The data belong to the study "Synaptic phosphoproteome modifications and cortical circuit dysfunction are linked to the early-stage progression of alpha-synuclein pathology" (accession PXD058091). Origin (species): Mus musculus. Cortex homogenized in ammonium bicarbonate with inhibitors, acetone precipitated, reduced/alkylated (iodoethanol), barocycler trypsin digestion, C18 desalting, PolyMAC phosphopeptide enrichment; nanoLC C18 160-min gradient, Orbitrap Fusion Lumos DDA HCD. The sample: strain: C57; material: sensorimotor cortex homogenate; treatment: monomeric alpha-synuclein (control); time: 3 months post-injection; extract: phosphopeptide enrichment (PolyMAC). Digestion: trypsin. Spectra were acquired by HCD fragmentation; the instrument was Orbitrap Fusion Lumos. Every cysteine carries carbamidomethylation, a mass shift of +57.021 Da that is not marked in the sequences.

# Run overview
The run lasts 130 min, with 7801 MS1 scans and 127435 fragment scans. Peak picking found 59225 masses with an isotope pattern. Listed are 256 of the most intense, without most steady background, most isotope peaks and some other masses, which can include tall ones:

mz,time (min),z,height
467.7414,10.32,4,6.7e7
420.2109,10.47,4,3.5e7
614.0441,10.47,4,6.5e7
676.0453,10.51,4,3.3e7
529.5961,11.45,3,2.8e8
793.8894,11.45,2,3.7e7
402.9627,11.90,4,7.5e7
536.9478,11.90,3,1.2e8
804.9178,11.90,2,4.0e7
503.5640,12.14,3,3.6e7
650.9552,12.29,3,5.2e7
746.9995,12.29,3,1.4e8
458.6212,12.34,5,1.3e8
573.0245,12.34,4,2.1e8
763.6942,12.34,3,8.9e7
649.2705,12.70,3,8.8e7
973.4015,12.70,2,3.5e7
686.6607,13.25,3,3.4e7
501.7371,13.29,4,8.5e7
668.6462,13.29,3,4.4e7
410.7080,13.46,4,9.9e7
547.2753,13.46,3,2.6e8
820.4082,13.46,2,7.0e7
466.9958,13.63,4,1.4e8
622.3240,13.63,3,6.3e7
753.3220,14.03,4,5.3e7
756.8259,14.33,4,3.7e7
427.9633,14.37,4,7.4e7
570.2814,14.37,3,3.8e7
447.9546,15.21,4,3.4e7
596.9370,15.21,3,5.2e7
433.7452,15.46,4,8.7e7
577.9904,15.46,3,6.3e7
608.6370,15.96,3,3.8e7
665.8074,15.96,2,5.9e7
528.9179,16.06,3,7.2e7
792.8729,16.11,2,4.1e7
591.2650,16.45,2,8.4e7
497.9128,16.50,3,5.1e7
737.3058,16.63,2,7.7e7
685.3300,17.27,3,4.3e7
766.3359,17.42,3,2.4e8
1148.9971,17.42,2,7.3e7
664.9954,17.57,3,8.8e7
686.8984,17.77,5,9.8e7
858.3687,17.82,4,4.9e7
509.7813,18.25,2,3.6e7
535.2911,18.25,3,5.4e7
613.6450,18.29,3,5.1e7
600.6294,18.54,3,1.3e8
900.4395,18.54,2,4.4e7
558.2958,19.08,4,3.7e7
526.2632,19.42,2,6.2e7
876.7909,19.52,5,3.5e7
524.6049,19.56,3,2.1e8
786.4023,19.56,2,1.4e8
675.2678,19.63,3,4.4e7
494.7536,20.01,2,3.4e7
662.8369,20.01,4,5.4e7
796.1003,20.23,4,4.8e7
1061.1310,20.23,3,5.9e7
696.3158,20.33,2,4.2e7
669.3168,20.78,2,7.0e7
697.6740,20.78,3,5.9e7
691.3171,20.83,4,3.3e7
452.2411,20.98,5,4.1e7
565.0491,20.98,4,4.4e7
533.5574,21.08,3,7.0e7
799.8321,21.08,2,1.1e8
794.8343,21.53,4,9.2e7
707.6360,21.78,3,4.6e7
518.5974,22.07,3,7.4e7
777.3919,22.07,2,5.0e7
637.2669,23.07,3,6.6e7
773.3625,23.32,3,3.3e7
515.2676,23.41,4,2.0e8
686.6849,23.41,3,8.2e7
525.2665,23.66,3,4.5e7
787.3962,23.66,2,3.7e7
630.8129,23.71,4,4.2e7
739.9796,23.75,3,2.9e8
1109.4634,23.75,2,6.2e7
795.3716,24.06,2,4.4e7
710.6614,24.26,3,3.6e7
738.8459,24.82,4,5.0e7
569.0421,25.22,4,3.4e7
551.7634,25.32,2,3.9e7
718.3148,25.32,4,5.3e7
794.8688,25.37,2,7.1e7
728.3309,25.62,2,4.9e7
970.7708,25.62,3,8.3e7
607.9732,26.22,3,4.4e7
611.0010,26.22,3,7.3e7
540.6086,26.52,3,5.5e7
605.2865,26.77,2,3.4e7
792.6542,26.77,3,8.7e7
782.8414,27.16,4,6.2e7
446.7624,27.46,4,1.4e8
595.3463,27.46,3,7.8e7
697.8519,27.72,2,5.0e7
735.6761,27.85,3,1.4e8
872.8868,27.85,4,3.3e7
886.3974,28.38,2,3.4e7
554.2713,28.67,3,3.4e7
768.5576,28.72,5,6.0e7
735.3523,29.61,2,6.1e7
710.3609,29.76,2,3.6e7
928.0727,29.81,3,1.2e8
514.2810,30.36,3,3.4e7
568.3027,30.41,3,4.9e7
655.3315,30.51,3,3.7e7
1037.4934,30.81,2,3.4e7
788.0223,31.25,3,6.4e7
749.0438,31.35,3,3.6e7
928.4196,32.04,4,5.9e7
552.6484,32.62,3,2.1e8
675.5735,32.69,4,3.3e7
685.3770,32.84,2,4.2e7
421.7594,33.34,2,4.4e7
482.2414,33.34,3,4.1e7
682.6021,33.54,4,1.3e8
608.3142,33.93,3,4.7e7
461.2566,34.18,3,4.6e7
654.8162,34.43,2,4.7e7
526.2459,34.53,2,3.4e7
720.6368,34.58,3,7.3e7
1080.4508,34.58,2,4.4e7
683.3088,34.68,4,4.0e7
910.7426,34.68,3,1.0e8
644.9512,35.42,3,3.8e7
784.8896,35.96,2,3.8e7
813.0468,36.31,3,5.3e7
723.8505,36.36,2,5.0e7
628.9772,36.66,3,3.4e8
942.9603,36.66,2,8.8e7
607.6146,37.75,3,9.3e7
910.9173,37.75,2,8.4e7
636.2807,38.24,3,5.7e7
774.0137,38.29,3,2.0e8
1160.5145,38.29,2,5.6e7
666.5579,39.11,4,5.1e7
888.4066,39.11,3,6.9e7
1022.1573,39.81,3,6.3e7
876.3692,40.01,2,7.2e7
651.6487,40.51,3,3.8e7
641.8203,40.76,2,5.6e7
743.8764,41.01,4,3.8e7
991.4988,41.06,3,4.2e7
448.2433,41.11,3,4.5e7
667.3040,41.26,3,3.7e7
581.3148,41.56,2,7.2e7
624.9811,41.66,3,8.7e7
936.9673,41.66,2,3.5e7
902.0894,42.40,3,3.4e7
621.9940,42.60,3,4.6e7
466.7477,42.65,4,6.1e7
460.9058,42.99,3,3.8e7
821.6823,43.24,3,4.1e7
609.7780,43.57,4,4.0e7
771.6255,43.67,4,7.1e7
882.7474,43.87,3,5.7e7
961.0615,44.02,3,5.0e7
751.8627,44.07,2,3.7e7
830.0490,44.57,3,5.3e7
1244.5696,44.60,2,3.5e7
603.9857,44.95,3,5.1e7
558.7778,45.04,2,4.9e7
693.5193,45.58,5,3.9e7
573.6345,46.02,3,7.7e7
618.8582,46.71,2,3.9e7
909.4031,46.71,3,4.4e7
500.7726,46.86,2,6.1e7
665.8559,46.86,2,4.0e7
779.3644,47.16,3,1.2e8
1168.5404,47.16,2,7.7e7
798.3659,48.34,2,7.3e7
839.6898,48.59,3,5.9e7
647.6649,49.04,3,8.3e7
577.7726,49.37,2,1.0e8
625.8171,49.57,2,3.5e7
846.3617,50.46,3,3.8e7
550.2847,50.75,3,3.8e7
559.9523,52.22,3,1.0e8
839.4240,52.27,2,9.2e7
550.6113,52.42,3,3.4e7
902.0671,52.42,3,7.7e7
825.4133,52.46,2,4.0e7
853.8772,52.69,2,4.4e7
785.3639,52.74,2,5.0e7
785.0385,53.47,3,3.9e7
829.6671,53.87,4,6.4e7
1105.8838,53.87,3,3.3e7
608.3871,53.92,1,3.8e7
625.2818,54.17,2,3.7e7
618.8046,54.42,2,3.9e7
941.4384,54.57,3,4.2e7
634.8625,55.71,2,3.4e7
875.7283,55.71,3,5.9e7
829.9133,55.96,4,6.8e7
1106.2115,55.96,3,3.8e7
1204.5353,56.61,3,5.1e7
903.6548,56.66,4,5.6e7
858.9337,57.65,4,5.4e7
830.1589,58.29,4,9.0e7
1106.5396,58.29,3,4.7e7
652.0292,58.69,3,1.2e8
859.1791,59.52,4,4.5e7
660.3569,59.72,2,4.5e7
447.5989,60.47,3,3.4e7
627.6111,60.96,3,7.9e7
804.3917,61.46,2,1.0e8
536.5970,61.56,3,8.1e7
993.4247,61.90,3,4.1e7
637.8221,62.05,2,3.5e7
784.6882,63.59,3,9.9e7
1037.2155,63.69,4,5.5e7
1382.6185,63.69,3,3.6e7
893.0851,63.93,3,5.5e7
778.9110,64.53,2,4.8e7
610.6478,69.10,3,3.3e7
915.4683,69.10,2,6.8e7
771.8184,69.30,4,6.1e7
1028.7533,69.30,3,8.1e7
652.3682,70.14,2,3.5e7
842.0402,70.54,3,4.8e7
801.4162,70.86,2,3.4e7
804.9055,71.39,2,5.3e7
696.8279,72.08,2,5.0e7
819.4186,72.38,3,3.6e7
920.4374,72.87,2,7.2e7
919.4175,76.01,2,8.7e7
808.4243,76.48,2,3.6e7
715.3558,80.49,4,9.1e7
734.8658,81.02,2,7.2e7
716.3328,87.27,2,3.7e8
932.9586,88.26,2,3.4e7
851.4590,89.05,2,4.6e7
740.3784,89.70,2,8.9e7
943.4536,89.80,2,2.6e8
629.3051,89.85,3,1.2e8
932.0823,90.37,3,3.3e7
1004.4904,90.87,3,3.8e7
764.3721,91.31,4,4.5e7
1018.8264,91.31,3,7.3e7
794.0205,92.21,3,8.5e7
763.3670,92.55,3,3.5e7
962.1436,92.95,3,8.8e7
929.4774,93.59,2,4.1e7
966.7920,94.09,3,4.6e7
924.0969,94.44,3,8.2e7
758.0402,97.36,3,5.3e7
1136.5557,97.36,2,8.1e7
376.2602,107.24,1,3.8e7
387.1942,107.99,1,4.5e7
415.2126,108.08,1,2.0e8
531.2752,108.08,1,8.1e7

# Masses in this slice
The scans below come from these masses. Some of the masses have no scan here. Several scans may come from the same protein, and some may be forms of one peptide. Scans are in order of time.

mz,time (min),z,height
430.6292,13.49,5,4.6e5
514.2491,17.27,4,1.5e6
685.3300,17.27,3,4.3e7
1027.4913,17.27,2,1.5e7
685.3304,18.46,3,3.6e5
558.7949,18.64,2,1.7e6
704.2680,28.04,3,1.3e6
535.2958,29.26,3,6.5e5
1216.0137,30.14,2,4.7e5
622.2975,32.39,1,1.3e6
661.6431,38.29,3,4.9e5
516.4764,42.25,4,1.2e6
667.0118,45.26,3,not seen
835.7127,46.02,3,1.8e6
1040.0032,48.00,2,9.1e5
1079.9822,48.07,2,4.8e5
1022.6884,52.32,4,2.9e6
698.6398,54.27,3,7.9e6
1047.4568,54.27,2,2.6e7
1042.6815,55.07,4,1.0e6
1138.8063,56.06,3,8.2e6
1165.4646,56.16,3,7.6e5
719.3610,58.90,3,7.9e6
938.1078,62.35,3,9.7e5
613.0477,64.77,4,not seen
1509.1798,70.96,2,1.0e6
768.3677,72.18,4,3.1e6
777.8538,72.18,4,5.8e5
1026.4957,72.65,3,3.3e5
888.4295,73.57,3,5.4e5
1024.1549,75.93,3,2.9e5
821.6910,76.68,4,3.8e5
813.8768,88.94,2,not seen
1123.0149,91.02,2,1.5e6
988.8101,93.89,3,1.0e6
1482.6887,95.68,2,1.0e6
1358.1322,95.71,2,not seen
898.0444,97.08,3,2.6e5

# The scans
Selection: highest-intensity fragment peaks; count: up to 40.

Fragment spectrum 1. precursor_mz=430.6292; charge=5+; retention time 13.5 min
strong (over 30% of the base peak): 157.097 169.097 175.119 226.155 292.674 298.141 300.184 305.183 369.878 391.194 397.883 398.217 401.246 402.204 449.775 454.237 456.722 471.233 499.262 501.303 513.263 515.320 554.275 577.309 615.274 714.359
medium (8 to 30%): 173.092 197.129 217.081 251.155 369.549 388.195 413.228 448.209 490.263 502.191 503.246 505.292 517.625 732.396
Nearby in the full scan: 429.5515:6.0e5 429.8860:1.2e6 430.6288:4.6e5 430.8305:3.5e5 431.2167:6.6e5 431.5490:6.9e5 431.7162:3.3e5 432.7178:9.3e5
Sequence: QRADS(+79.97)RESLKPATKPVASK
Chance of being right: 50%
Competing matches: QRADSRES(+79.97)LKPATKPVASK - 40%
Same sequence; the site is what is uncertain.
Peak annotations, taking the likeliest candidate:
- y5²⁺, 251.155
- y9³⁺, 300.184
- y3, 305.183
- y8²⁺, 401.246
- y9²⁺, 449.775
- b8-H3PO4²⁺, 456.722
- b4, 471.233
- y5, 501.303
- b9-H3PO4²⁺, 513.263
- b10-H3PO4²⁺, 577.309

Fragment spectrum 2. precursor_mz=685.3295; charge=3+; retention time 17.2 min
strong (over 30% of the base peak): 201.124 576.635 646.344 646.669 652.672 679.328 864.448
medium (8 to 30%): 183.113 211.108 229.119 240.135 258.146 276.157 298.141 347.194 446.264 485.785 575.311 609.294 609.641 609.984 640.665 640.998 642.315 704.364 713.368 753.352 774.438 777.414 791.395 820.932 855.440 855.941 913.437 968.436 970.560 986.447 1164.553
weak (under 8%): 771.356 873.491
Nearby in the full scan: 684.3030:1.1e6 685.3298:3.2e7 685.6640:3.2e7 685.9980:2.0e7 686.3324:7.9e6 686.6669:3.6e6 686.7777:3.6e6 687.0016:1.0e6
Sequence: EVSSKEEQS(+79.97)PVKAEVAEK
Chance of being right: 99%
Peak annotations:
- a2, 201.124
- b2-H2O, 211.108
- b2, 229.119
- y2-H2O, 258.146
- y2, 276.157
- b3-H2O, 298.141
- y3, 347.194
- y4, 446.264
- y9²⁺, 485.785
- y5, 575.311
- y16³⁺, 609.294
- b6-H2O, 642.315
- y6, 646.344
- precursor-H3PO4³⁺, 652.672
- precursor-H2O³⁺, 679.328
- y13-H3PO4²⁺, 713.368
- y13-H2O²⁺, 753.352
- b7-H2O, 771.356
- y7, 774.438
- y14-H3PO4²⁺, 777.414
- y15-H3PO4²⁺, 820.932
- y16-H3PO4²⁺, 864.448
- y16²⁺, 913.437
- y9, 970.560
- b9-H3PO4, 986.447

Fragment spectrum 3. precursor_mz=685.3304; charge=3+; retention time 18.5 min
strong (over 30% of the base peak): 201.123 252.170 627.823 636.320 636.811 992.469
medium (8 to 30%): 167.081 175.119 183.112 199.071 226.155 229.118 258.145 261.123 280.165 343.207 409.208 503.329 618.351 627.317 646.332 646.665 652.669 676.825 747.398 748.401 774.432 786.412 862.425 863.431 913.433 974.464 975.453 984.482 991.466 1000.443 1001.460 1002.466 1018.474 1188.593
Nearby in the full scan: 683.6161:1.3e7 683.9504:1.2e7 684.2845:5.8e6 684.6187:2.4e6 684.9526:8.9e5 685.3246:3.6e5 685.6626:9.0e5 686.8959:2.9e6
Sequence: EVSSKEEQS(+79.97)PVKAEVAEK
Chance of being right: 20%
Competing matches: EVS(+79.97)SKEEQSPVKAEVAEK - 20%; EVSS(+79.97)KEEQSPVKAEVAEK - 20%; other - 40%
Same sequence; the site is what is uncertain.
Peak annotations, taking the likeliest candidate:
- a2, 201.123
- b2, 229.118
- y2-H2O, 258.145
- y6, 646.332
- precursor-H3PO4³⁺, 652.669
- y7, 774.432
- y16²⁺, 913.433

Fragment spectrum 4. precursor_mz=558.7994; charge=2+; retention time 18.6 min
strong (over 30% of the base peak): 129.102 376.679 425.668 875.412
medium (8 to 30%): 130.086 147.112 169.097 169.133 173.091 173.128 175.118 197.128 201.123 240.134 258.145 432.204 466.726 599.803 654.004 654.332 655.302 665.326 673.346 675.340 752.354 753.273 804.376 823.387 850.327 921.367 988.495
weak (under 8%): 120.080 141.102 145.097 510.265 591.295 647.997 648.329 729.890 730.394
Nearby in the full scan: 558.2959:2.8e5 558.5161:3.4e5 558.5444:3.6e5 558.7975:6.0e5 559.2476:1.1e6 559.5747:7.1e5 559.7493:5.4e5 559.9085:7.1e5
Sequence: KIAELEEER
Chance of being right: 90%
Peak annotations:
- y1, 175.118
- y5, 675.340
- y6, 804.376
- y7, 875.412
- y8, 988.495

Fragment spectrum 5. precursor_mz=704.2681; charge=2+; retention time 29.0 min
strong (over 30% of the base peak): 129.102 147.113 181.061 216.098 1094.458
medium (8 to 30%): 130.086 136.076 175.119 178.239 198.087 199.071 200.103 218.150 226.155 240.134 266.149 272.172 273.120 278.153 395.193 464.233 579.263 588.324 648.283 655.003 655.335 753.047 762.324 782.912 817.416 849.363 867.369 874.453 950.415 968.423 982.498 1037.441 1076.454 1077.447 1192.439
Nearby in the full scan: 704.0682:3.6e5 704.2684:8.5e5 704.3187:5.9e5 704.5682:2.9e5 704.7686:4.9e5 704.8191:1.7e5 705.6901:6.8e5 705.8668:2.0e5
Sequence: SQGSTSNS(+79.97)DWMK
Chance of being right: 85%
Competing matches: other - 15%
Peak annotations:
- y1-H2O, 129.102
- y1-NH3, 130.086
- y1, 147.113
- b2-H2O, 198.087
- b2-NH3, 199.071
- b2, 216.098
- b3, 273.120
- y2, 278.153
- y3, 464.233
- y4, 579.263
- y5-H3PO4, 648.283
- y6-H3PO4, 762.324
- y7-H3PO4, 849.363
- y9-H3PO4, 1037.441
- y10-H3PO4, 1094.458
- y10, 1192.439

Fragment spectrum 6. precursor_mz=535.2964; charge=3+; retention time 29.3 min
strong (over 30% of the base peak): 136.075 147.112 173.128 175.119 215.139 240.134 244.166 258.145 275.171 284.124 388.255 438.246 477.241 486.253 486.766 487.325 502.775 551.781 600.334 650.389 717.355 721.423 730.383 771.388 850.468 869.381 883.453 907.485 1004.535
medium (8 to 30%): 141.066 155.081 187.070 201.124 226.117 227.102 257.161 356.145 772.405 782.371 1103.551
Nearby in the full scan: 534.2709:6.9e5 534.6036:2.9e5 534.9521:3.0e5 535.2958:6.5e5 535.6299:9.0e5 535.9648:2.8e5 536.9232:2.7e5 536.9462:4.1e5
Sequence: LKETQPGEAYVIQK
Chance of being right: 99%
Peak annotations:
- imm. Y, 136.075
- y1, 147.112
- int(PG), 155.081
- int(GE), 187.070
- int(QP), 226.117
- y4²⁺, 244.166
- y2-H2O, 257.161
- y2-NH3, 258.145
- y2, 275.171
- int(PGE), 284.124
- y3, 388.255
- y4, 487.325
- y9²⁺, 502.775
- b5, 600.334
- y5, 650.389
- y6, 721.423
- y7, 850.468
- b8, 883.453
- y8, 907.485
- y9, 1004.535

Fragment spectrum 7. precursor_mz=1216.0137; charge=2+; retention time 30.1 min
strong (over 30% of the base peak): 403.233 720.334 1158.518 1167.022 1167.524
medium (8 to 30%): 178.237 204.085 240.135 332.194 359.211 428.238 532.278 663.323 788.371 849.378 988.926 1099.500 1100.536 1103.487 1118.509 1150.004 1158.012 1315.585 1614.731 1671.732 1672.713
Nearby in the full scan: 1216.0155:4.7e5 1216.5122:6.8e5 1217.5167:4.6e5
Sequence: KMVSSEGS(+79.97)TESEHLEGMEAGQK
Chance of being right: 60%
Competing matches: KMVS(+79.97)SEGSTESEHLEGMEAGQK - 10%; KMVSSEGST(+79.97)ESEHLEGMEAGQK - 10%; KMVSS(+79.97)EGSTESEHLEGMEAGQK - 10%
Same sequence; the site is what is uncertain.
Peak annotations, taking the likeliest candidate:
- y3, 332.194
- b3, 359.211
- y4, 403.233
- b4-H2O, 428.238
- y5, 532.278
- y6, 663.323
- y7, 720.334
- b8-H3PO4, 788.371
- y8, 849.378
- y10, 1099.500
- precursor-H3PO4²⁺, 1167.022
- precursor-H3PO4²⁺+i, 1167.524
- y12, 1315.585
- y15-H3PO4, 1614.731
- y16-H3PO4, 1671.732

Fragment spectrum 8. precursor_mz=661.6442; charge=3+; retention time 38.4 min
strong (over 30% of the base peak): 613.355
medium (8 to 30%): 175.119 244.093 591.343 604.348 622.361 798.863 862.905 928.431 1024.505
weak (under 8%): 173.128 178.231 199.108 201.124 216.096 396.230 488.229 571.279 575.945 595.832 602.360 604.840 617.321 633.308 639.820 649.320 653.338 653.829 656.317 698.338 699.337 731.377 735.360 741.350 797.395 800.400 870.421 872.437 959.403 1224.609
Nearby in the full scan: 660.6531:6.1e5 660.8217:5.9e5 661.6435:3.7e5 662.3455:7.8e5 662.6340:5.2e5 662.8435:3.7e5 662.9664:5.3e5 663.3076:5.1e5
Sequence: DQFGSSHSLPEVQQHMR
Chance of being right: 90%
Peak annotations:
- y1, 175.119
- a2, 216.096
- b2, 244.093
- y4, 571.279
- y5, 699.337
- y15²⁺, 870.421
- y8, 1024.505
- y10, 1224.609

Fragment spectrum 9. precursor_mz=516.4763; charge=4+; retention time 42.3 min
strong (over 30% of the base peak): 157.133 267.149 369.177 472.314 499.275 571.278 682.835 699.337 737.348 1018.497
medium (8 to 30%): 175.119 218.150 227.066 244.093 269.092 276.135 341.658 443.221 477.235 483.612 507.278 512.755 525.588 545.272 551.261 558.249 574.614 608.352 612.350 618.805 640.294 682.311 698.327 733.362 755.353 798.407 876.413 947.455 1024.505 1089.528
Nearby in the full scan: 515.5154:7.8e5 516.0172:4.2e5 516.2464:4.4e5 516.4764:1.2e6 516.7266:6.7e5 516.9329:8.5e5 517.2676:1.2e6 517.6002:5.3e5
Sequence: DQFGSS(+79.97)HSLPEVQQHMR
Chance of being right: 35%
Competing matches: DQFGS(+79.97)SHSLPEVQQHMR - 30%; DQFGSSHS(+79.97)LPEVQQHMR - 30%
Same sequence; the site is what is uncertain.
Peak annotations, taking the likeliest candidate:
- y1, 175.119
- b2-NH3, 227.066
- b2, 244.093
- y5-NH3²⁺, 341.658
- y3, 443.221
- y8²⁺, 512.755
- y14³⁺, 558.249
- y4, 571.278
- y5-NH3, 682.311
- y5, 699.337
- y6, 798.407
- y8, 1024.505

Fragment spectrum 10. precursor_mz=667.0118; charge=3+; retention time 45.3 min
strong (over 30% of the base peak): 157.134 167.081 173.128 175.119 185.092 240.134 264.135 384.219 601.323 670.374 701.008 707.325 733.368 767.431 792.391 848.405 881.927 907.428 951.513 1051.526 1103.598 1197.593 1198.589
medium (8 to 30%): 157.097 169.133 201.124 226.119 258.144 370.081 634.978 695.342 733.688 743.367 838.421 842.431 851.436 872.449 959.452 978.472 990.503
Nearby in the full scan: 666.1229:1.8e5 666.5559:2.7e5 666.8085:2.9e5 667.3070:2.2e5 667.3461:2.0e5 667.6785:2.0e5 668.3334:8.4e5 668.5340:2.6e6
Sequence: LSPAKS(+79.97)PSLSPSPPSPIEK
Chance of being right: 40%
Competing matches: LSPAKSPSLS(+79.97)PSPPSPIEK - 30%; LSPAKSPS(+79.97)LSPSPPSPIEK - 15%; other - 15%
Same sequence; the site is what is uncertain.
Peak annotations, taking the likeliest candidate:
- a2, 173.128
- b2, 201.124
- y2-H2O, 258.144
- y7²⁺, 384.219
- y6, 670.374
- y7, 767.431
- y16-H2O²⁺, 842.431
- b8, 848.405
- y16²⁺, 851.436
- y9, 951.513

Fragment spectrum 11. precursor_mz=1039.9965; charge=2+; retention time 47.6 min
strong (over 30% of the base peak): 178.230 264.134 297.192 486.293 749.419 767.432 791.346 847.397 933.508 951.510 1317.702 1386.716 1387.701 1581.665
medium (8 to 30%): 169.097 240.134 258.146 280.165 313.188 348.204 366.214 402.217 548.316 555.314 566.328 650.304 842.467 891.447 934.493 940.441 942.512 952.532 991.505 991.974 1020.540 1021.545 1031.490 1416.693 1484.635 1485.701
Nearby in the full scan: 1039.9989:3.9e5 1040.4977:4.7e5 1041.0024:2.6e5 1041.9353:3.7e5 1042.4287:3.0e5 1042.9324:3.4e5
Sequence: LSPAKS(+79.97)PSLSPSPPS(+79.97)PIEK
Chance of being right: 75%
Competing matches: LSPAKS(+79.97)PSLSPS(+79.97)PPSPIEK - 5%; LSPAKS(+79.97)PSLS(+79.97)PSPPSPIEK - 5%; other - 15%
Same sequence; the site is what is uncertain.
Peak annotations, taking the likeliest candidate:
- y2-H2O, 258.146
- b3-H2O, 280.165
- int(PAK), 297.192
- y4, 486.293
- y5-H3PO4, 555.314
- b6-H3PO4, 566.328
- y7-H3PO4, 749.419
- y7, 847.397
- y9-H3PO4, 933.508
- y10-H3PO4, 1020.540
- y10-H3PO4+i, 1021.545
- y9, 1031.490
- y13-H3PO4, 1317.702

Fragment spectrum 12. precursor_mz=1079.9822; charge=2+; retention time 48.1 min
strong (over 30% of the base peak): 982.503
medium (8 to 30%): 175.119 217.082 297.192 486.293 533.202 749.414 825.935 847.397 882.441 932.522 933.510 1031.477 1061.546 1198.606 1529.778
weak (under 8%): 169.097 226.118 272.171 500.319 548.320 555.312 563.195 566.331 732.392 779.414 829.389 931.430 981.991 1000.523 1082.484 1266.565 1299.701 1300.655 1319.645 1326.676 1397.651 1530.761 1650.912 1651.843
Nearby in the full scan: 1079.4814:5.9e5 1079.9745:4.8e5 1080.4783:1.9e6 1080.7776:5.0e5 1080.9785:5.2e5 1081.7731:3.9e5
Sequence: LSPAKS(+79.97)PSLS(+79.97)PSPPS(+79.97)PIEK
Chance of being right: 45%
Competing matches: LS(+79.97)PAKSPSLS(+79.97)PSPPS(+79.97)PIEK - 20%; LSPAKS(+79.97)PS(+79.97)LSPSPPS(+79.97)PIEK - 15%; other - 20%
Same sequence; the site is what is uncertain.
Peak annotations, taking the likeliest candidate:
- int(PAK), 297.192
- y4, 486.293
- y5-H3PO4, 555.312
- b6-H3PO4, 566.331
- y7-H3PO4, 749.414
- y7-H2O, 829.389
- y7, 847.397
- y9-H3PO4, 933.510
- y9, 1031.477
- y13-H3PO4, 1397.651

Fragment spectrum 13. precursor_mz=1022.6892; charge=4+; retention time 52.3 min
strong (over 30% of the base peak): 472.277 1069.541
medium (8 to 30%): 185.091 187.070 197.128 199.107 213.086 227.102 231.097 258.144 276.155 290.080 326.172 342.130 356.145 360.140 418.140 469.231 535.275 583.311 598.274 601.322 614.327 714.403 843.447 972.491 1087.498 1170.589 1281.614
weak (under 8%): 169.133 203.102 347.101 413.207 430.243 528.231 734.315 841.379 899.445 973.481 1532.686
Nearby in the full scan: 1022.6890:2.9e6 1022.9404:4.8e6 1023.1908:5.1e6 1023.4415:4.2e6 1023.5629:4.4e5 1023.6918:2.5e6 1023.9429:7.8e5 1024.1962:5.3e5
Sequence: ETEVSKGSAES(+79.97)PDEGITTTEGEGECEQTPEELEPVEK
Chance of being right: 50%
Competing matches: ETEVS(+79.97)KGSAESPDEGITTTEGEGECEQTPEELEPVEK - 15%; ETEVSKGS(+79.97)AESPDEGITTTEGEGECEQTPEELEPVEK - 15%; other - 20%
Same sequence; the site is what is uncertain.
Peak annotations, taking the likeliest candidate:
- int(PV-CO), 169.133
- int(EG), 187.070
- int(PV), 197.128
- int(TP), 199.107
- a2, 203.102
- b2-H2O, 213.086
- int(PE), 227.102
- b2, 231.097
- y2-H2O, 258.144
- y2, 276.155
- int(EC), 290.080
- int(EPV), 326.172
- b3-H2O, 342.130
- int(GEC), 347.101
- int(PEE), 356.145
- b3, 360.140
- int(CEQ), 418.140
- int(PEEL), 469.231
- y4, 472.277
- b5-H2O, 528.231
- y9²⁺, 535.275
- y5-H2O, 583.311
- int(PEELE), 598.274
- y5, 601.322
- y6, 714.403
- y7, 843.447
- y8, 972.491
- y9, 1069.541
- b11-H3PO4, 1087.498
- y10, 1170.589
- y11-NH3, 1281.614

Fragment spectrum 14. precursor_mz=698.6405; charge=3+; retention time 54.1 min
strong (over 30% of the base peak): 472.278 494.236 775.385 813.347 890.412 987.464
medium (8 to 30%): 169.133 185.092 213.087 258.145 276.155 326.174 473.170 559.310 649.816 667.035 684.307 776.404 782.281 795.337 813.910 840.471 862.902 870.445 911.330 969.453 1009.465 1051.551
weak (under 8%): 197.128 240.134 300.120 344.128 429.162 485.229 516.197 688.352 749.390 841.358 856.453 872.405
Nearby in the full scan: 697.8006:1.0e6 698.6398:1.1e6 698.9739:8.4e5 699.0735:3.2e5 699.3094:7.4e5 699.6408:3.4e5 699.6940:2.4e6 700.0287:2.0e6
Sequence: ASLS(+79.97)PMDEPVPDSESPVEK
Chance of being right: 90%
Competing matches: AS(+79.97)LSPMDEPVPDSESPVEK - 10%
Same sequence; the site is what is uncertain.
Peak annotations, taking the likeliest candidate:
- int(PV-CO), 169.133
- int(SP), 185.092
- int(PV), 197.128
- int(PD), 213.087
- y2-H2O, 258.145
- y2, 276.155
- int(PDS), 300.120
- int(EPV), 326.174
- int(PMD), 344.128
- int(PDSE), 429.162
- y4, 472.278
- int(PMDE), 473.170
- y9-H2O²⁺, 485.229
- y9²⁺, 494.236
- int(PDSES), 516.197
- y5, 559.310
- b7-H3PO4, 684.307
- y6, 688.352
- y7, 775.385
- b7, 782.281
- b8-H3PO4, 813.347
- y8-H2O, 872.405
- y8, 890.412
- b8, 911.330
- y9-H2O, 969.453
- y9, 987.464
- b10-H3PO4, 1009.465

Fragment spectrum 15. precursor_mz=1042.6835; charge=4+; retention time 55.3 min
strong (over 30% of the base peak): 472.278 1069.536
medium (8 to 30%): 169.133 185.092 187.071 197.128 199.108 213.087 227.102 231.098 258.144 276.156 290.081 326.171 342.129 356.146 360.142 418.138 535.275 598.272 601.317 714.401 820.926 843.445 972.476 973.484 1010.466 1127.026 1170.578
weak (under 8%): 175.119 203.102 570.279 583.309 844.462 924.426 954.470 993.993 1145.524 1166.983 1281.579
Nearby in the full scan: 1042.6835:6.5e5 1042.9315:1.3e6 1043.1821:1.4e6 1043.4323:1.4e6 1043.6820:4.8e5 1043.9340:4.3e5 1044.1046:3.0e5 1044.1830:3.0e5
Sequence: ETEVSKGS(+79.97)AES(+79.97)PDEGITTTEGEGECEQTPEELEPVEK
Chance of being right: 25%
Competing matches: ETEVS(+79.97)KGSAES(+79.97)PDEGITTTEGEGECEQTPEELEPVEK - 20%; ETEVSKGSAES(+79.97)PDEGIT(+79.97)TTEGEGECEQTPEELEPVEK - 10%; ETEVSKGSAES(+79.97)PDEGITTT(+79.97)EGEGECEQTPEELEPVEK - 5%; other - 40%
Same sequence; the site is what is uncertain.
Peak annotations, taking the likeliest candidate:
- int(PV-CO), 169.133
- int(EG), 187.071
- int(PV), 197.128
- int(TP), 199.108
- a2, 203.102
- b2-H2O, 213.087
- int(PE), 227.102
- b2, 231.098
- y2-H2O, 258.144
- y2, 276.156
- int(EC), 290.081
- int(EPV), 326.171
- b3-H2O, 342.129
- int(PEE), 356.146
- b3, 360.142
- int(CEQ), 418.138
- y4, 472.278
- y9²⁺, 535.275
- y5-H2O, 583.309
- int(PEELE), 598.272
- y5, 601.317
- y6, 714.401
- y7, 843.445
- y8-H2O, 954.470
- y8, 972.476
- y8+i, 973.484
- y9, 1069.536
- y10, 1170.578
- y23²⁺, 1281.579

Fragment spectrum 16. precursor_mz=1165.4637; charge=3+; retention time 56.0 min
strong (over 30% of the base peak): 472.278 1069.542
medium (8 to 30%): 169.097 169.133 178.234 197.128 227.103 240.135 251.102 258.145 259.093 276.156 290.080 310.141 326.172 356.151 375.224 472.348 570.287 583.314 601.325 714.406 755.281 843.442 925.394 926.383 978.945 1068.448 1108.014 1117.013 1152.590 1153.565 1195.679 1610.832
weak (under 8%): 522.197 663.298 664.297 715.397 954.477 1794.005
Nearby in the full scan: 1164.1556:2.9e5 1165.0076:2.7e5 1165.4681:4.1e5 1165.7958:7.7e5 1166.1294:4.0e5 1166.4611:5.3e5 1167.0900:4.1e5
Sequence: GSAES(+79.97)PDEGITTTEGEGECEQT(+79.97)PEELEPVEK
Chance of being right: 65%
Competing matches: GS(+79.97)AESPDEGITTTEGEGECEQT(+79.97)PEELEPVEK - 10%; other - 25%
Same sequence; the site is what is uncertain.
Peak annotations, taking the likeliest candidate:
- int(PV-CO), 169.133
- int(PV), 197.128
- int(PE), 227.103
- y2-H2O, 258.145
- int(EE), 259.093
- y2, 276.156
- int(EC), 290.080
- int(EPV), 326.172
- y3, 375.224
- y4, 472.278
- y5-H2O, 583.314
- y5, 601.325
- y6, 714.406
- b8-H3PO4, 755.281
- y7, 843.442
- b10-H3PO4, 925.394
- y8-H2O, 954.477
- y9, 1069.542
- y10-H3PO4, 1152.590

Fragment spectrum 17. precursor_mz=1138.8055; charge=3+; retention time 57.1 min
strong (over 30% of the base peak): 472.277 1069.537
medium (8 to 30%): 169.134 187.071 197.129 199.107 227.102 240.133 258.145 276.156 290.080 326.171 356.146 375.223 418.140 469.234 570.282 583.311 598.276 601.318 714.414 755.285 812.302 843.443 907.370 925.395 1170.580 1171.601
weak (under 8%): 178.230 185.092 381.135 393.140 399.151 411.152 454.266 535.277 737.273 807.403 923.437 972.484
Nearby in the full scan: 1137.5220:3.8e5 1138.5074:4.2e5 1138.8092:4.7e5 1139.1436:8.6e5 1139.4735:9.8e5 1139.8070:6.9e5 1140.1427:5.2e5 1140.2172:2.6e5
Sequence: GSAES(+79.97)PDEGITTTEGEGECEQTPEELEPVEK
Chance of being right: 75%
Competing matches: GS(+79.97)AESPDEGITTTEGEGECEQTPEELEPVEK - 10%
Same sequence; the site is what is uncertain.
Peak annotations, taking the likeliest candidate:
- int(PV-CO), 169.134
- int(EG), 187.071
- int(PV), 197.129
- int(TP), 199.107
- int(PE), 227.102
- y2-H2O, 258.145
- y2, 276.156
- int(EC), 290.080
- int(EPV), 326.171
- int(PEE), 356.146
- y3, 375.223
- int(PDEG), 399.151
- int(CEQ), 418.140
- y4-H2O, 454.266
- y4, 472.277
- y9²⁺, 535.277
- y5-H2O, 583.311
- y5, 601.318
- y6, 714.414
- b8-H3PO4, 755.285
- b9-H3PO4, 812.302
- y7, 843.443
- b10-H3PO4, 925.395
- y8, 972.484
- y9, 1069.537
- y10, 1170.580

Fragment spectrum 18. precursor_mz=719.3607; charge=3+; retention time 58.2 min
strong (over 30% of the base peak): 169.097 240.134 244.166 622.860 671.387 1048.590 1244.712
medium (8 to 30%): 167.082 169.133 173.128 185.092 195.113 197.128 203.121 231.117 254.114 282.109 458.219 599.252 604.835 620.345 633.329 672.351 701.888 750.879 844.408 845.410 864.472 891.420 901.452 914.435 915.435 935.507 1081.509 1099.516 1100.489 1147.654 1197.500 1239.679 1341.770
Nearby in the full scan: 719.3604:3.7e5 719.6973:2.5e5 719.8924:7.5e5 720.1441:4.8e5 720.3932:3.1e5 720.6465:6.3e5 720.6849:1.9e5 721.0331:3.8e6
Sequence: SPSLSPSPPSPIEKT(+79.97)PLGER
Chance of being right: 45%
Competing matches: SPSLSPSPPS(+79.97)PIEKTPLGER - 15%; other - 40%
Same sequence; the site is what is uncertain.
Peak annotations, taking the likeliest candidate:
- b2-H2O, 167.082
- b2, 185.092
- b3-H2O, 254.114
- y11-H3PO4²⁺, 604.835
- y13-H3PO4²⁺, 701.888
- y13²⁺, 750.879

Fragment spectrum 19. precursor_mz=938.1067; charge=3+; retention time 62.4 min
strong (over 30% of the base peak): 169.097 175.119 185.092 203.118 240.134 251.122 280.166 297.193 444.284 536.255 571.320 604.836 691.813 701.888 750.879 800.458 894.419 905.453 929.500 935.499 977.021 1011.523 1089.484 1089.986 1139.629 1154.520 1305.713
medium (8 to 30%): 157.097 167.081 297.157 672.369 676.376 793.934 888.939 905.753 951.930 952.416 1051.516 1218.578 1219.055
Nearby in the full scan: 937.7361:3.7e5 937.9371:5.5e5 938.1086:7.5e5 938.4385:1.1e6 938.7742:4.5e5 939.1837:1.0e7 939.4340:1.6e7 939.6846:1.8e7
Sequence: LSPAKS(+79.97)PSLS(+79.97)PSPPS(+79.97)PIEKTPLGER
Chance of being right: 30%
Competing matches: LS(+79.97)PAKS(+79.97)PSLSPSPPS(+79.97)PIEKTPLGER - 20%; LS(+79.97)PAKSPSLS(+79.97)PSPPS(+79.97)PIEKTPLGER - 15%; LSPAKS(+79.97)PS(+79.97)LSPSPPS(+79.97)PIEKTPLGER - 5%; other - 30%
Same sequence; the site is what is uncertain.
Peak annotations, taking the likeliest candidate:
- int(SP-CO), 157.097
- int(SP-H2O), 167.081
- int(PA), 169.097
- y1, 175.119
- int(SP), 185.092
- b3-H2O, 280.166
- int(PAK), 297.193
- y5, 571.320
- y11-H3PO4²⁺, 604.836
- y6, 672.369
- y13-H3PO4²⁺, 701.888
- y13²⁺, 750.879
- y15-H3PO4²⁺, 793.934
- y7, 800.458
- precursor-H3PO4³⁺, 905.453
- y8, 929.500
- y10, 1139.629
- y12-H3PO4, 1305.713

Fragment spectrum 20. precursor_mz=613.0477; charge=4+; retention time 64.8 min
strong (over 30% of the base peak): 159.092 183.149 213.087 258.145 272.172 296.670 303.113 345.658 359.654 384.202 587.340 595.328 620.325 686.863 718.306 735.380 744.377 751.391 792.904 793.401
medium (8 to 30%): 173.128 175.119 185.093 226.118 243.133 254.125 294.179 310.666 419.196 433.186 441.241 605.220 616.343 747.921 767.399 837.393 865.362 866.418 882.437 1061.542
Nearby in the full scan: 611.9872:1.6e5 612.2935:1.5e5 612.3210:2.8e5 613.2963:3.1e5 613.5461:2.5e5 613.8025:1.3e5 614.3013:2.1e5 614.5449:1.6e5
Sequence: SRS(+79.97)HGIFPDPSKDMQVPTIEK
Chance of being right: 70%
Competing matches: S(+79.97)RSHGIFPDPSKDMQVPTIEK - 20%
Same sequence; the site is what is uncertain.
Peak annotations, taking the likeliest candidate:
- int(PS), 185.093
- int(PD), 213.087
- int(IE), 243.133
- b5-H3PO4²⁺, 254.125
- y2-H2O, 258.145
- y5²⁺, 294.179
- b5²⁺, 303.113
- b6-H3PO4²⁺, 310.666
- b6²⁺, 359.654
- b7-H3PO4²⁺, 384.202
- b7²⁺, 433.186
- y5, 587.340
- b5, 605.220
- b6-H3PO4, 620.325
- y12²⁺, 686.863
- b6, 718.306
- y13-H2O²⁺, 735.380
- y13²⁺, 744.377
- b7-H3PO4, 767.399
- y14²⁺, 792.904
- y14²⁺+i, 793.401
- b7, 865.362
- y15²⁺, 866.418

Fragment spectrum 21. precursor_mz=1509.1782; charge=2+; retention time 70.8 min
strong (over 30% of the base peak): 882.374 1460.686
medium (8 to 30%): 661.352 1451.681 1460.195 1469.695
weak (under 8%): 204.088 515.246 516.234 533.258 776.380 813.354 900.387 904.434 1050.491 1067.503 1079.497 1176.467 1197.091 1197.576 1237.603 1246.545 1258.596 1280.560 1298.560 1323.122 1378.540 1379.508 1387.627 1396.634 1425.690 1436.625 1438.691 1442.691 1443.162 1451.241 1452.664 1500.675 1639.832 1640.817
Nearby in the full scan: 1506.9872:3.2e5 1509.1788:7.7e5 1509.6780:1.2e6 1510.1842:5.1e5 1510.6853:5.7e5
Sequence: (-17.03)-QGFPDRES(+79.97)PVSDLTSTGLYQDKQEEK
Chance of being right: 60%
Competing matches: (-17.03)-QGFPDRESPVS(+79.97)DLTSTGLYQDKQEEK - 25%; other - 15%
Same sequence; the site is what is uncertain.
Peak annotations, taking the likeliest candidate:
- y4-H2O, 515.246
- y4-NH3, 516.234
- y4, 533.258
- y5, 661.352
- y6, 776.380
- b7, 813.354
- b8-H3PO4, 882.374
- y7, 904.434
- y8, 1067.503
- b10, 1176.467
- y10, 1237.603
- b12-H3PO4, 1280.560
- b23-NH3²⁺, 1298.560
- b12, 1378.540
- y12, 1425.690
- precursor-H3PO4²⁺, 1460.195
- precursor-NH3²⁺, 1500.675
- y14, 1639.832

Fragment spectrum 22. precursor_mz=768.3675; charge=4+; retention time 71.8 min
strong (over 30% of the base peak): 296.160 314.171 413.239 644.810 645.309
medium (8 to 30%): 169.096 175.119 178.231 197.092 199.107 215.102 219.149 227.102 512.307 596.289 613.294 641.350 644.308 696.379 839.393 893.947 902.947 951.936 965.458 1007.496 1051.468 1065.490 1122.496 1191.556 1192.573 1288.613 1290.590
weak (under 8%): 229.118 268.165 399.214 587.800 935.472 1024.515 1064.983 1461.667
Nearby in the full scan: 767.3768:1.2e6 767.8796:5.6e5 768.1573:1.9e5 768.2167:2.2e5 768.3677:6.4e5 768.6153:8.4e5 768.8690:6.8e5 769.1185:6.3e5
Sequence: (+42.01)-ATVVVEATEPEPSGSIGNPAASTS(+79.97)PSLSHR
Chance of being right: 60%
Competing matches: (+42.01)-ATVVVEATEPEPSGSIGNPAAS(+79.97)TSPSLSHR - 20%; (+42.01)-ATVVVEATEPEPSGSIGNPAAST(+79.97)SPSLSHR - 10%
Same sequence; the site is what is uncertain.
Peak annotations, taking the likeliest candidate:
- y1, 175.119
- b2-H2O, 197.092
- b2, 215.102
- b3-H2O, 296.160
- b3, 314.171
- y3, 399.214
- b4, 413.239
- b5, 512.307
- b6, 641.350
- y6, 696.379
- y19-H3PO4²⁺, 902.947
- y19²⁺, 951.936
- y10-H3PO4, 1024.515
- y9, 1051.468
- y21²⁺, 1064.983
- y21²⁺+i, 1065.490
- y10, 1122.496
- y12, 1290.590

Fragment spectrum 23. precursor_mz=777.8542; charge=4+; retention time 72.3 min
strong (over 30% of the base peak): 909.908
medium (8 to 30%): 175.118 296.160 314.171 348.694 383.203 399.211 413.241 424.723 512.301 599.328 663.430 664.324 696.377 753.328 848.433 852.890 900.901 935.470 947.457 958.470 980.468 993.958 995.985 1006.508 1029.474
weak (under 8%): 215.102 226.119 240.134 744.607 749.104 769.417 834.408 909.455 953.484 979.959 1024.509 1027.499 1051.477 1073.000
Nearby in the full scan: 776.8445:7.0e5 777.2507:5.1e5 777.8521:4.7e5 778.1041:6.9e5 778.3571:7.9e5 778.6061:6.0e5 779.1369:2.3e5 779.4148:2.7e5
Sequence: AT(+79.97)VVVEATEPEPSGSIGNPAASTS(+79.97)PSLSHR
Chance of being right: 40%
Competing matches: ATVVVEATEPEPSGS(+79.97)IGNPAASTS(+79.97)PSLSHR - 15%; ATVVVEATEPEPS(+79.97)GSIGNPAASTS(+79.97)PSLSHR - 15%; ATVVVEAT(+79.97)EPEPSGSIGNPAASTS(+79.97)PSLSHR - 15%; other - 15%
Same sequence; the site is what is uncertain.
Peak annotations, taking the likeliest candidate:
- y1, 175.118
- int(PAA), 240.134
- y6²⁺, 348.694
- y7-H3PO4²⁺, 383.203
- y3, 399.211
- y4, 512.301
- y5, 599.328
- y6, 696.377
- y22³⁺, 753.328
- y9-H3PO4, 953.484
- y10-H3PO4, 1024.509
- y9, 1051.477

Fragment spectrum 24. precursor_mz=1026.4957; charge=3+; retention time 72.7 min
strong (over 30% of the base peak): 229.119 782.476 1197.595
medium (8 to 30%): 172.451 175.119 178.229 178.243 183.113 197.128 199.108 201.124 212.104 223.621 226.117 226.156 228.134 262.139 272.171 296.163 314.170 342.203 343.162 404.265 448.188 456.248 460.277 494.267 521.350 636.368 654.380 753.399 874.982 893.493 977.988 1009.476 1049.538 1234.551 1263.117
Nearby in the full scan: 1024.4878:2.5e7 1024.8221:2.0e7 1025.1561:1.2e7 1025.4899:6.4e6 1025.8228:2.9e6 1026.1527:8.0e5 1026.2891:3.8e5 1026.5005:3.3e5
Sequence: LDLNMLS(+79.97)DSENPQHLELHEPPKVVDK
Chance of being right: 30%
Competing matches: LDLNMLSDS(+79.97)ENPQHLELHEPPKVVDK - 30%; other - 40%
Same sequence; the site is what is uncertain.
Peak annotations, taking the likeliest candidate:
- a2, 201.124
- b2, 229.119
- y2, 262.139
- int(VVD), 314.170
- b3, 342.203
- int(DLN), 343.162
- b4, 456.248
- y4, 460.277
- int(PPKVVD), 636.368
- y7, 782.476
- y15-NH3²⁺, 874.982

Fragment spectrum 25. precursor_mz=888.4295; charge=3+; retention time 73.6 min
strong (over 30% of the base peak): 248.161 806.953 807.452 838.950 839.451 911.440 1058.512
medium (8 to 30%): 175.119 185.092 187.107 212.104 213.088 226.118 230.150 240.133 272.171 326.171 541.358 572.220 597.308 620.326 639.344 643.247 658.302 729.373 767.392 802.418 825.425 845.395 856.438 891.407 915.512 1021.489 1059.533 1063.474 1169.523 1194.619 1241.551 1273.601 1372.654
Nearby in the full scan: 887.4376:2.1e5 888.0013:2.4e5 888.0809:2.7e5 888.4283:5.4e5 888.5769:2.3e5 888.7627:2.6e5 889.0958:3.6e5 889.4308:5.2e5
Sequence: KLGGDVS(+79.97)PTQIDVSQFGSFKEDTK
Chance of being right: 85%
Competing matches: other - 15%
Peak annotations:
- y2-H2O, 230.150
- y2, 248.161
- b12-H3PO4²⁺, 597.308
- y5, 620.326
- b7-H3PO4, 639.344
- y6, 767.392
- b17-H3PO4²⁺, 856.438
- y8, 911.440
- y9, 1058.512
- b10, 1063.474
- y11, 1273.601
- y12, 1372.654

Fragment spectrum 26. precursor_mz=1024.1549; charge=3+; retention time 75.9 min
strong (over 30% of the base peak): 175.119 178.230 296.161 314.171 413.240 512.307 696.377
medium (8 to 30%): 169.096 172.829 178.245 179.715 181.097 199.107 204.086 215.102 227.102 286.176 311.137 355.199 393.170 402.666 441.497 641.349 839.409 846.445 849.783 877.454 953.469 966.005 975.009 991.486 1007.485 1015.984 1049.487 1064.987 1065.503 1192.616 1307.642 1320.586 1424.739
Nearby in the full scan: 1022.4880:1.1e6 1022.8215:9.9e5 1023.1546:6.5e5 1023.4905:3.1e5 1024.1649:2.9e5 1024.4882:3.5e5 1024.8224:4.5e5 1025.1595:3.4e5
Sequence: (+42.01)-ATVVVEATEPEPSGSIGNPAASTS(+79.97)PSLSHR
Chance of being right: 65%
Competing matches: (+42.01)-ATVVVEATEPEPSGSIGNPAAS(+79.97)TSPSLSHR - 15%; (+42.01)-ATVVVEATEPEPSGSIGNPAAST(+79.97)SPSLSHR - 10%
Same sequence; the site is what is uncertain.
Peak annotations, taking the likeliest candidate:
- int(PA), 169.096
- y1, 175.119
- int(EP-CO), 199.107
- b2, 215.102
- int(EP), 227.102
- a3, 286.176
- b3-H2O, 296.161
- b3, 314.171
- b4, 413.240
- b5, 512.307
- b6, 641.349
- y6, 696.377
- precursor-H3PO4³⁺, 991.486
- y21²⁺, 1064.987
- y12-H3PO4, 1192.616

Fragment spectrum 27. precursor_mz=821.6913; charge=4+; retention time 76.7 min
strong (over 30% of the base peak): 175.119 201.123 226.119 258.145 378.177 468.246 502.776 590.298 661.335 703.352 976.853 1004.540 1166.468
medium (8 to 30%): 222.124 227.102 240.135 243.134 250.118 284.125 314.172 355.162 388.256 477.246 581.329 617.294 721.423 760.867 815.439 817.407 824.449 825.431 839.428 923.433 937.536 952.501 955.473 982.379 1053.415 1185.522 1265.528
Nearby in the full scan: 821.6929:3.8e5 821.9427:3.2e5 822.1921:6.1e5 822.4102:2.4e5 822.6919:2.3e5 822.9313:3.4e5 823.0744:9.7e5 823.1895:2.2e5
Against scan 6, the neutral mass is about 1679.87 Da heavier. The peaks in common include that scan's y3, y6, y9 and y9²⁺.
Sequence: DIKPQLELIEDEEKLKETQPGEAYVIQK
Chance of being right: 60%
Competing matches: other - 40%
Peak annotations:
- a2, 201.123
- y2-NH3, 258.145
- int(PGE), 284.125
- int(PGEA), 355.162
- y3, 388.256
- int(PQLE), 468.246
- y9²⁺, 502.776
- b10-H2O²⁺, 581.329
- int(PGEAYV), 617.294
- y6, 721.423
- b7, 824.449
- b8, 937.536
- y9, 1004.540

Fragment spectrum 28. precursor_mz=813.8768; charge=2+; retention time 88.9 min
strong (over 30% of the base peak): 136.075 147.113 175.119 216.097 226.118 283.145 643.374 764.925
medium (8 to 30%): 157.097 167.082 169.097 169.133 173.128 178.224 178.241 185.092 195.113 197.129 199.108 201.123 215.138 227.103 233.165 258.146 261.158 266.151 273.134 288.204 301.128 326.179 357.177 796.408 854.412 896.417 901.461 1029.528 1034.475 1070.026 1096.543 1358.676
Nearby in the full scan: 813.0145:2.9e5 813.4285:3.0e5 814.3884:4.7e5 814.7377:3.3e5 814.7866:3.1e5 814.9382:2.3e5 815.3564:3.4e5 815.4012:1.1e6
Sequence: unassigned

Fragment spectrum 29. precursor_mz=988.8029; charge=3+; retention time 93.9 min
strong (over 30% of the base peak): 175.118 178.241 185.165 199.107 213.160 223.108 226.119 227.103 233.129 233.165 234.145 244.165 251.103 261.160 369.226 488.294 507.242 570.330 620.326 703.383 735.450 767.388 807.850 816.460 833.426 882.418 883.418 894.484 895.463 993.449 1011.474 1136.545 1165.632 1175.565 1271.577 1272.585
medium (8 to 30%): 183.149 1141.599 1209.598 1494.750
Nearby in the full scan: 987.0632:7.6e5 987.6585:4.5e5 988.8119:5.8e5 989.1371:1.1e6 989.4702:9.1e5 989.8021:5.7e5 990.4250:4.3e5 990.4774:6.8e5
Sequence: VLSPLRS(+79.97)PPLLGSES(+79.97)PYEDFLSADSK
Chance of being right: 35%
Competing matches: VLS(+79.97)PLRSPPLLGSES(+79.97)PYEDFLSADSK - 35%; VLSPLRS(+79.97)PPLLGS(+79.97)ESPYEDFLSADSK - 10%; VLS(+79.97)PLRSPPLLGS(+79.97)ESPYEDFLSADSK - 10%
Same sequence; the site is what is uncertain.
Peak annotations, taking the likeliest candidate:
- a2, 185.165
- b2, 213.160
- y2, 234.145
- y5, 507.242
- y6, 620.326
- b7-H3PO4, 735.450
- y7, 767.388
- b7, 833.426
- y8, 882.418
- y8+i, 883.418
- y9-H2O, 993.449
- y9, 1011.474
- y11, 1271.577
- y11+i, 1272.585

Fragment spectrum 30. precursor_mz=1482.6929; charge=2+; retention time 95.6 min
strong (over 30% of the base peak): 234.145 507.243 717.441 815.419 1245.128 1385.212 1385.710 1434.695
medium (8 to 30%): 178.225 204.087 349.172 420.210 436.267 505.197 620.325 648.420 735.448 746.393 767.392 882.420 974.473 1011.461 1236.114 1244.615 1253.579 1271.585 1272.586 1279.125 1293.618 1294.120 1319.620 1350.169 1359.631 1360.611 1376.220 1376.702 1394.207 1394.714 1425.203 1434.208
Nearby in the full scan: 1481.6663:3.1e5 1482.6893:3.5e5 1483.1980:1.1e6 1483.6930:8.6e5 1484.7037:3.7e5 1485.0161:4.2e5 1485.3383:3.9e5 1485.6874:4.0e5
Sequence: VLS(+79.97)PLRSPPLLGSES(+79.97)PYEDFLSADSK
Chance of being right: 60%
Competing matches: VLS(+79.97)PLRS(+79.97)PPLLGSESPYEDFLSADSK - 15%; VLS(+79.97)PLRSPPLLGS(+79.97)ESPYEDFLSADSK - 10%
Same sequence; the site is what is uncertain.
Peak annotations, taking the likeliest candidate:
- y2, 234.145
- y3, 349.172
- y4, 420.210
- int(PYED), 505.197
- y5, 507.243
- y6, 620.325
- b6-H3PO4, 648.420
- b7-H3PO4, 735.448
- b6, 746.393
- y7, 767.392
- b7-H2O, 815.419
- y8, 882.420
- y9, 1011.461
- y11-H2O, 1253.579
- y11, 1271.585
- y11+i, 1272.586

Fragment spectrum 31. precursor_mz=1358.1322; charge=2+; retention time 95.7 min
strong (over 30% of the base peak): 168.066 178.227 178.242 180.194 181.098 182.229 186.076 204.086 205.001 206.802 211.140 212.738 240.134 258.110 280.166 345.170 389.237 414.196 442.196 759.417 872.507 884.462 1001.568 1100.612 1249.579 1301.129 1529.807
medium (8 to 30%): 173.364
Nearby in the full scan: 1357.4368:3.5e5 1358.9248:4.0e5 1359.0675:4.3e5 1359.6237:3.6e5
Sequence: LS(+79.97)N(+0.98)GSIDSTDDTSQIVELQELLEK
Chance of being right: 80%
Competing matches: other - 20%
Peak annotations:
- y3, 389.237
- b5-H3PO4, 442.196
- y6, 759.417
- y7, 872.507
- y8, 1001.568
- y9, 1100.612
- y13, 1529.807

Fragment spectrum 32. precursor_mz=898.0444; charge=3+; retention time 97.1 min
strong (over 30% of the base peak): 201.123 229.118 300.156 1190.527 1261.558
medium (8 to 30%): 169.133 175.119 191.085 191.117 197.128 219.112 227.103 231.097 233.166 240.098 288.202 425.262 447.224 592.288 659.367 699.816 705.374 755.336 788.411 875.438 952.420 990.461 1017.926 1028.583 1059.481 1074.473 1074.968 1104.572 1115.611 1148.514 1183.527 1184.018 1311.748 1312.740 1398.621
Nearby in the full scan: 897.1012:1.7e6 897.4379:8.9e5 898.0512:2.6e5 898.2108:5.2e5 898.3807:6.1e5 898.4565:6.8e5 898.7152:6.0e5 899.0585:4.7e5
Sequence: DIAFIMDDFQHAMS(+79.97)DSEAYHLR
Chance of being right: 99%
Peak annotations:
- y1, 175.119
- int(AF-CO), 191.117
- a2, 201.123
- int(AF), 219.112
- b2, 229.118
- y2, 288.202
- b3, 300.156
- y3, 425.262
- b4, 447.224
- y5, 659.367
- y12-H3PO4²⁺, 699.816
- y6, 788.411
- y7, 875.438
- y8, 990.461
- y17-H3PO4²⁺, 1017.926
- y9-H3PO4, 1059.481
- y18-H3PO4²⁺, 1074.473
- y18-H3PO4²⁺+i, 1074.968
- y20-H3PO4²⁺, 1183.527
- y10-H3PO4, 1190.527
- y11-H3PO4, 1261.558
- y12-H3PO4, 1398.621

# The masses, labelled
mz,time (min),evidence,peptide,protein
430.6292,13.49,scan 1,QRADS(+79.97)RESLKPATKPVASK (site uncertain),Map1b
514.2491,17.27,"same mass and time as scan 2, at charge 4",EVSSKEEQS(+79.97)PVKAEVAEK,Map1b
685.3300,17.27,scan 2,EVSSKEEQS(+79.97)PVKAEVAEK,Map1b
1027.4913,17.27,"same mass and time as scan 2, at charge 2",EVSSKEEQS(+79.97)PVKAEVAEK,Map1b
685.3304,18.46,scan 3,EVSSKEEQS(+79.97)PVKAEVAEK (only a guess),"Map1b, if the peptide is right"
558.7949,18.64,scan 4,KIAELEEER,Map1b
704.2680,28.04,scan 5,SQGSTSNS(+79.97)DWMK,Map1b
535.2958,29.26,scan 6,LKETQPGEAYVIQK,Map1b
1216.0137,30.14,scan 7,KMVSSEGS(+79.97)TESEHLEGMEAGQK (site uncertain),Ppfia2
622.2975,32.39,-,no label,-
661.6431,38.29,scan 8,DQFGSSHSLPEVQQHMR,Pclo
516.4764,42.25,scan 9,DQFGSS(+79.97)HSLPEVQQHMR (site uncertain),Pclo
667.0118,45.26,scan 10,LSPAKS(+79.97)PSLSPSPPSPIEK (site uncertain),Map1b
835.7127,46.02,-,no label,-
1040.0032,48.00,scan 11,LSPAKS(+79.97)PSLSPSPPS(+79.97)PIEK (site uncertain),Map1b
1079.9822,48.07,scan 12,LSPAKS(+79.97)PSLS(+79.97)PSPPS(+79.97)PIEK (only a guess),"Map1b, if the peptide is right"
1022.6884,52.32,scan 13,ETEVSKGSAES(+79.97)PDEGITTTEGEGECEQTPEELEPVEK (only a guess),"Map1b, if the peptide is right"
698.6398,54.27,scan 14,ASLS(+79.97)PMDEPVPDSESPVEK (site uncertain),Map1b
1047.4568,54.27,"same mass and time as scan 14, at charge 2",ASLS(+79.97)PMDEPVPDSESPVEK (site uncertain),Map1b
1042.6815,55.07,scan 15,ETEVSKGS(+79.97)AES(+79.97)PDEGITTTEGEGECEQTPEELEPVEK (only a guess),"Map1b, if the peptide is right"
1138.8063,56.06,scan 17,GSAES(+79.97)PDEGITTTEGEGECEQTPEELEPVEK (site uncertain),Map1b
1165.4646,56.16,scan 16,GSAES(+79.97)PDEGITTTEGEGECEQT(+79.97)PEELEPVEK (uncertain),"Map1b, if the peptide is right"
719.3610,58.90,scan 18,SPSLSPSPPSPIEKT(+79.97)PLGER (only a guess),"Map1b, if the peptide is right"
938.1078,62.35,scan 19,LSPAKS(+79.97)PSLS(+79.97)PSPPS(+79.97)PIEKTPLGER (only a guess),"Map1b, if the peptide is right"
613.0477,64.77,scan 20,SRS(+79.97)HGIFPDPSKDMQVPTIEK (site uncertain),Pclo
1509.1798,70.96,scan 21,(-17.03)-QGFPDRES(+79.97)PVSDLTSTGLYQDKQEEK (site uncertain),Map1b
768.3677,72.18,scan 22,(+42.01)-ATVVVEATEPEPSGSIGNPAASTS(+79.97)PSLSHR (site uncertain),Map1b
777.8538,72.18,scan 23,AT(+79.97)VVVEATEPEPSGSIGNPAASTS(+79.97)PSLSHR (site uncertain),Map1b
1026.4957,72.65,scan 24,LDLNMLS(+79.97)DSENPQHLELHEPPKVVDK (only a guess),"Pclo, if the peptide is right"
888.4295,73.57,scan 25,KLGGDVS(+79.97)PTQIDVSQFGSFKEDTK,Map1b
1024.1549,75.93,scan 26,(+42.01)-ATVVVEATEPEPSGSIGNPAASTS(+79.97)PSLSHR (site uncertain),Map1b
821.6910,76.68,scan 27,DIKPQLELIEDEEKLKETQPGEAYVIQK (uncertain),"Map1b, if the peptide is right"
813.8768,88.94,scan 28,no label,-
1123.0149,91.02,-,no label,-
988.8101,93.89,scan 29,VLSPLRS(+79.97)PPLLGSES(+79.97)PYEDFLSADSK (site uncertain),Map1b
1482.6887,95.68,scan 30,VLS(+79.97)PLRSPPLLGSES(+79.97)PYEDFLSADSK (site uncertain),Map1b
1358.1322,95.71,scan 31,LS(+79.97)N(+0.98)GSIDSTDDTSQIVELQELLEK (uncertain),"Ppfia2, if the peptide is right"
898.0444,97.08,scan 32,DIAFIMDDFQHAMS(+79.97)DSEAYHLR,Pclo

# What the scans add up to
- Scans 1, 2, 4, 5, 6, 10, 11, 14, 17, 21, 22, 23, 25, 26, 29 and 30: 12 peptides of Microtubule-associated protein 1B (Map1b, P14873). These scans cover residues 2-31, 327-347, 537-555, 606-623, 864-877, 884-914, 1246-1264, 1370-1414, 1431-1456 and 1491-1514 of its 2464 residues. Scans 3, 12, 13, 15, 16, 18, 19 and 27 may belong here too.
- Scans 8, 9, 20 and 32: 3 peptides of Protein piccolo (Pclo, Q9QYX7). These scans cover residues 4318-4334, 4345-4366 and 4782-4802 of its 5068 residues. Scan 24 may belong here too.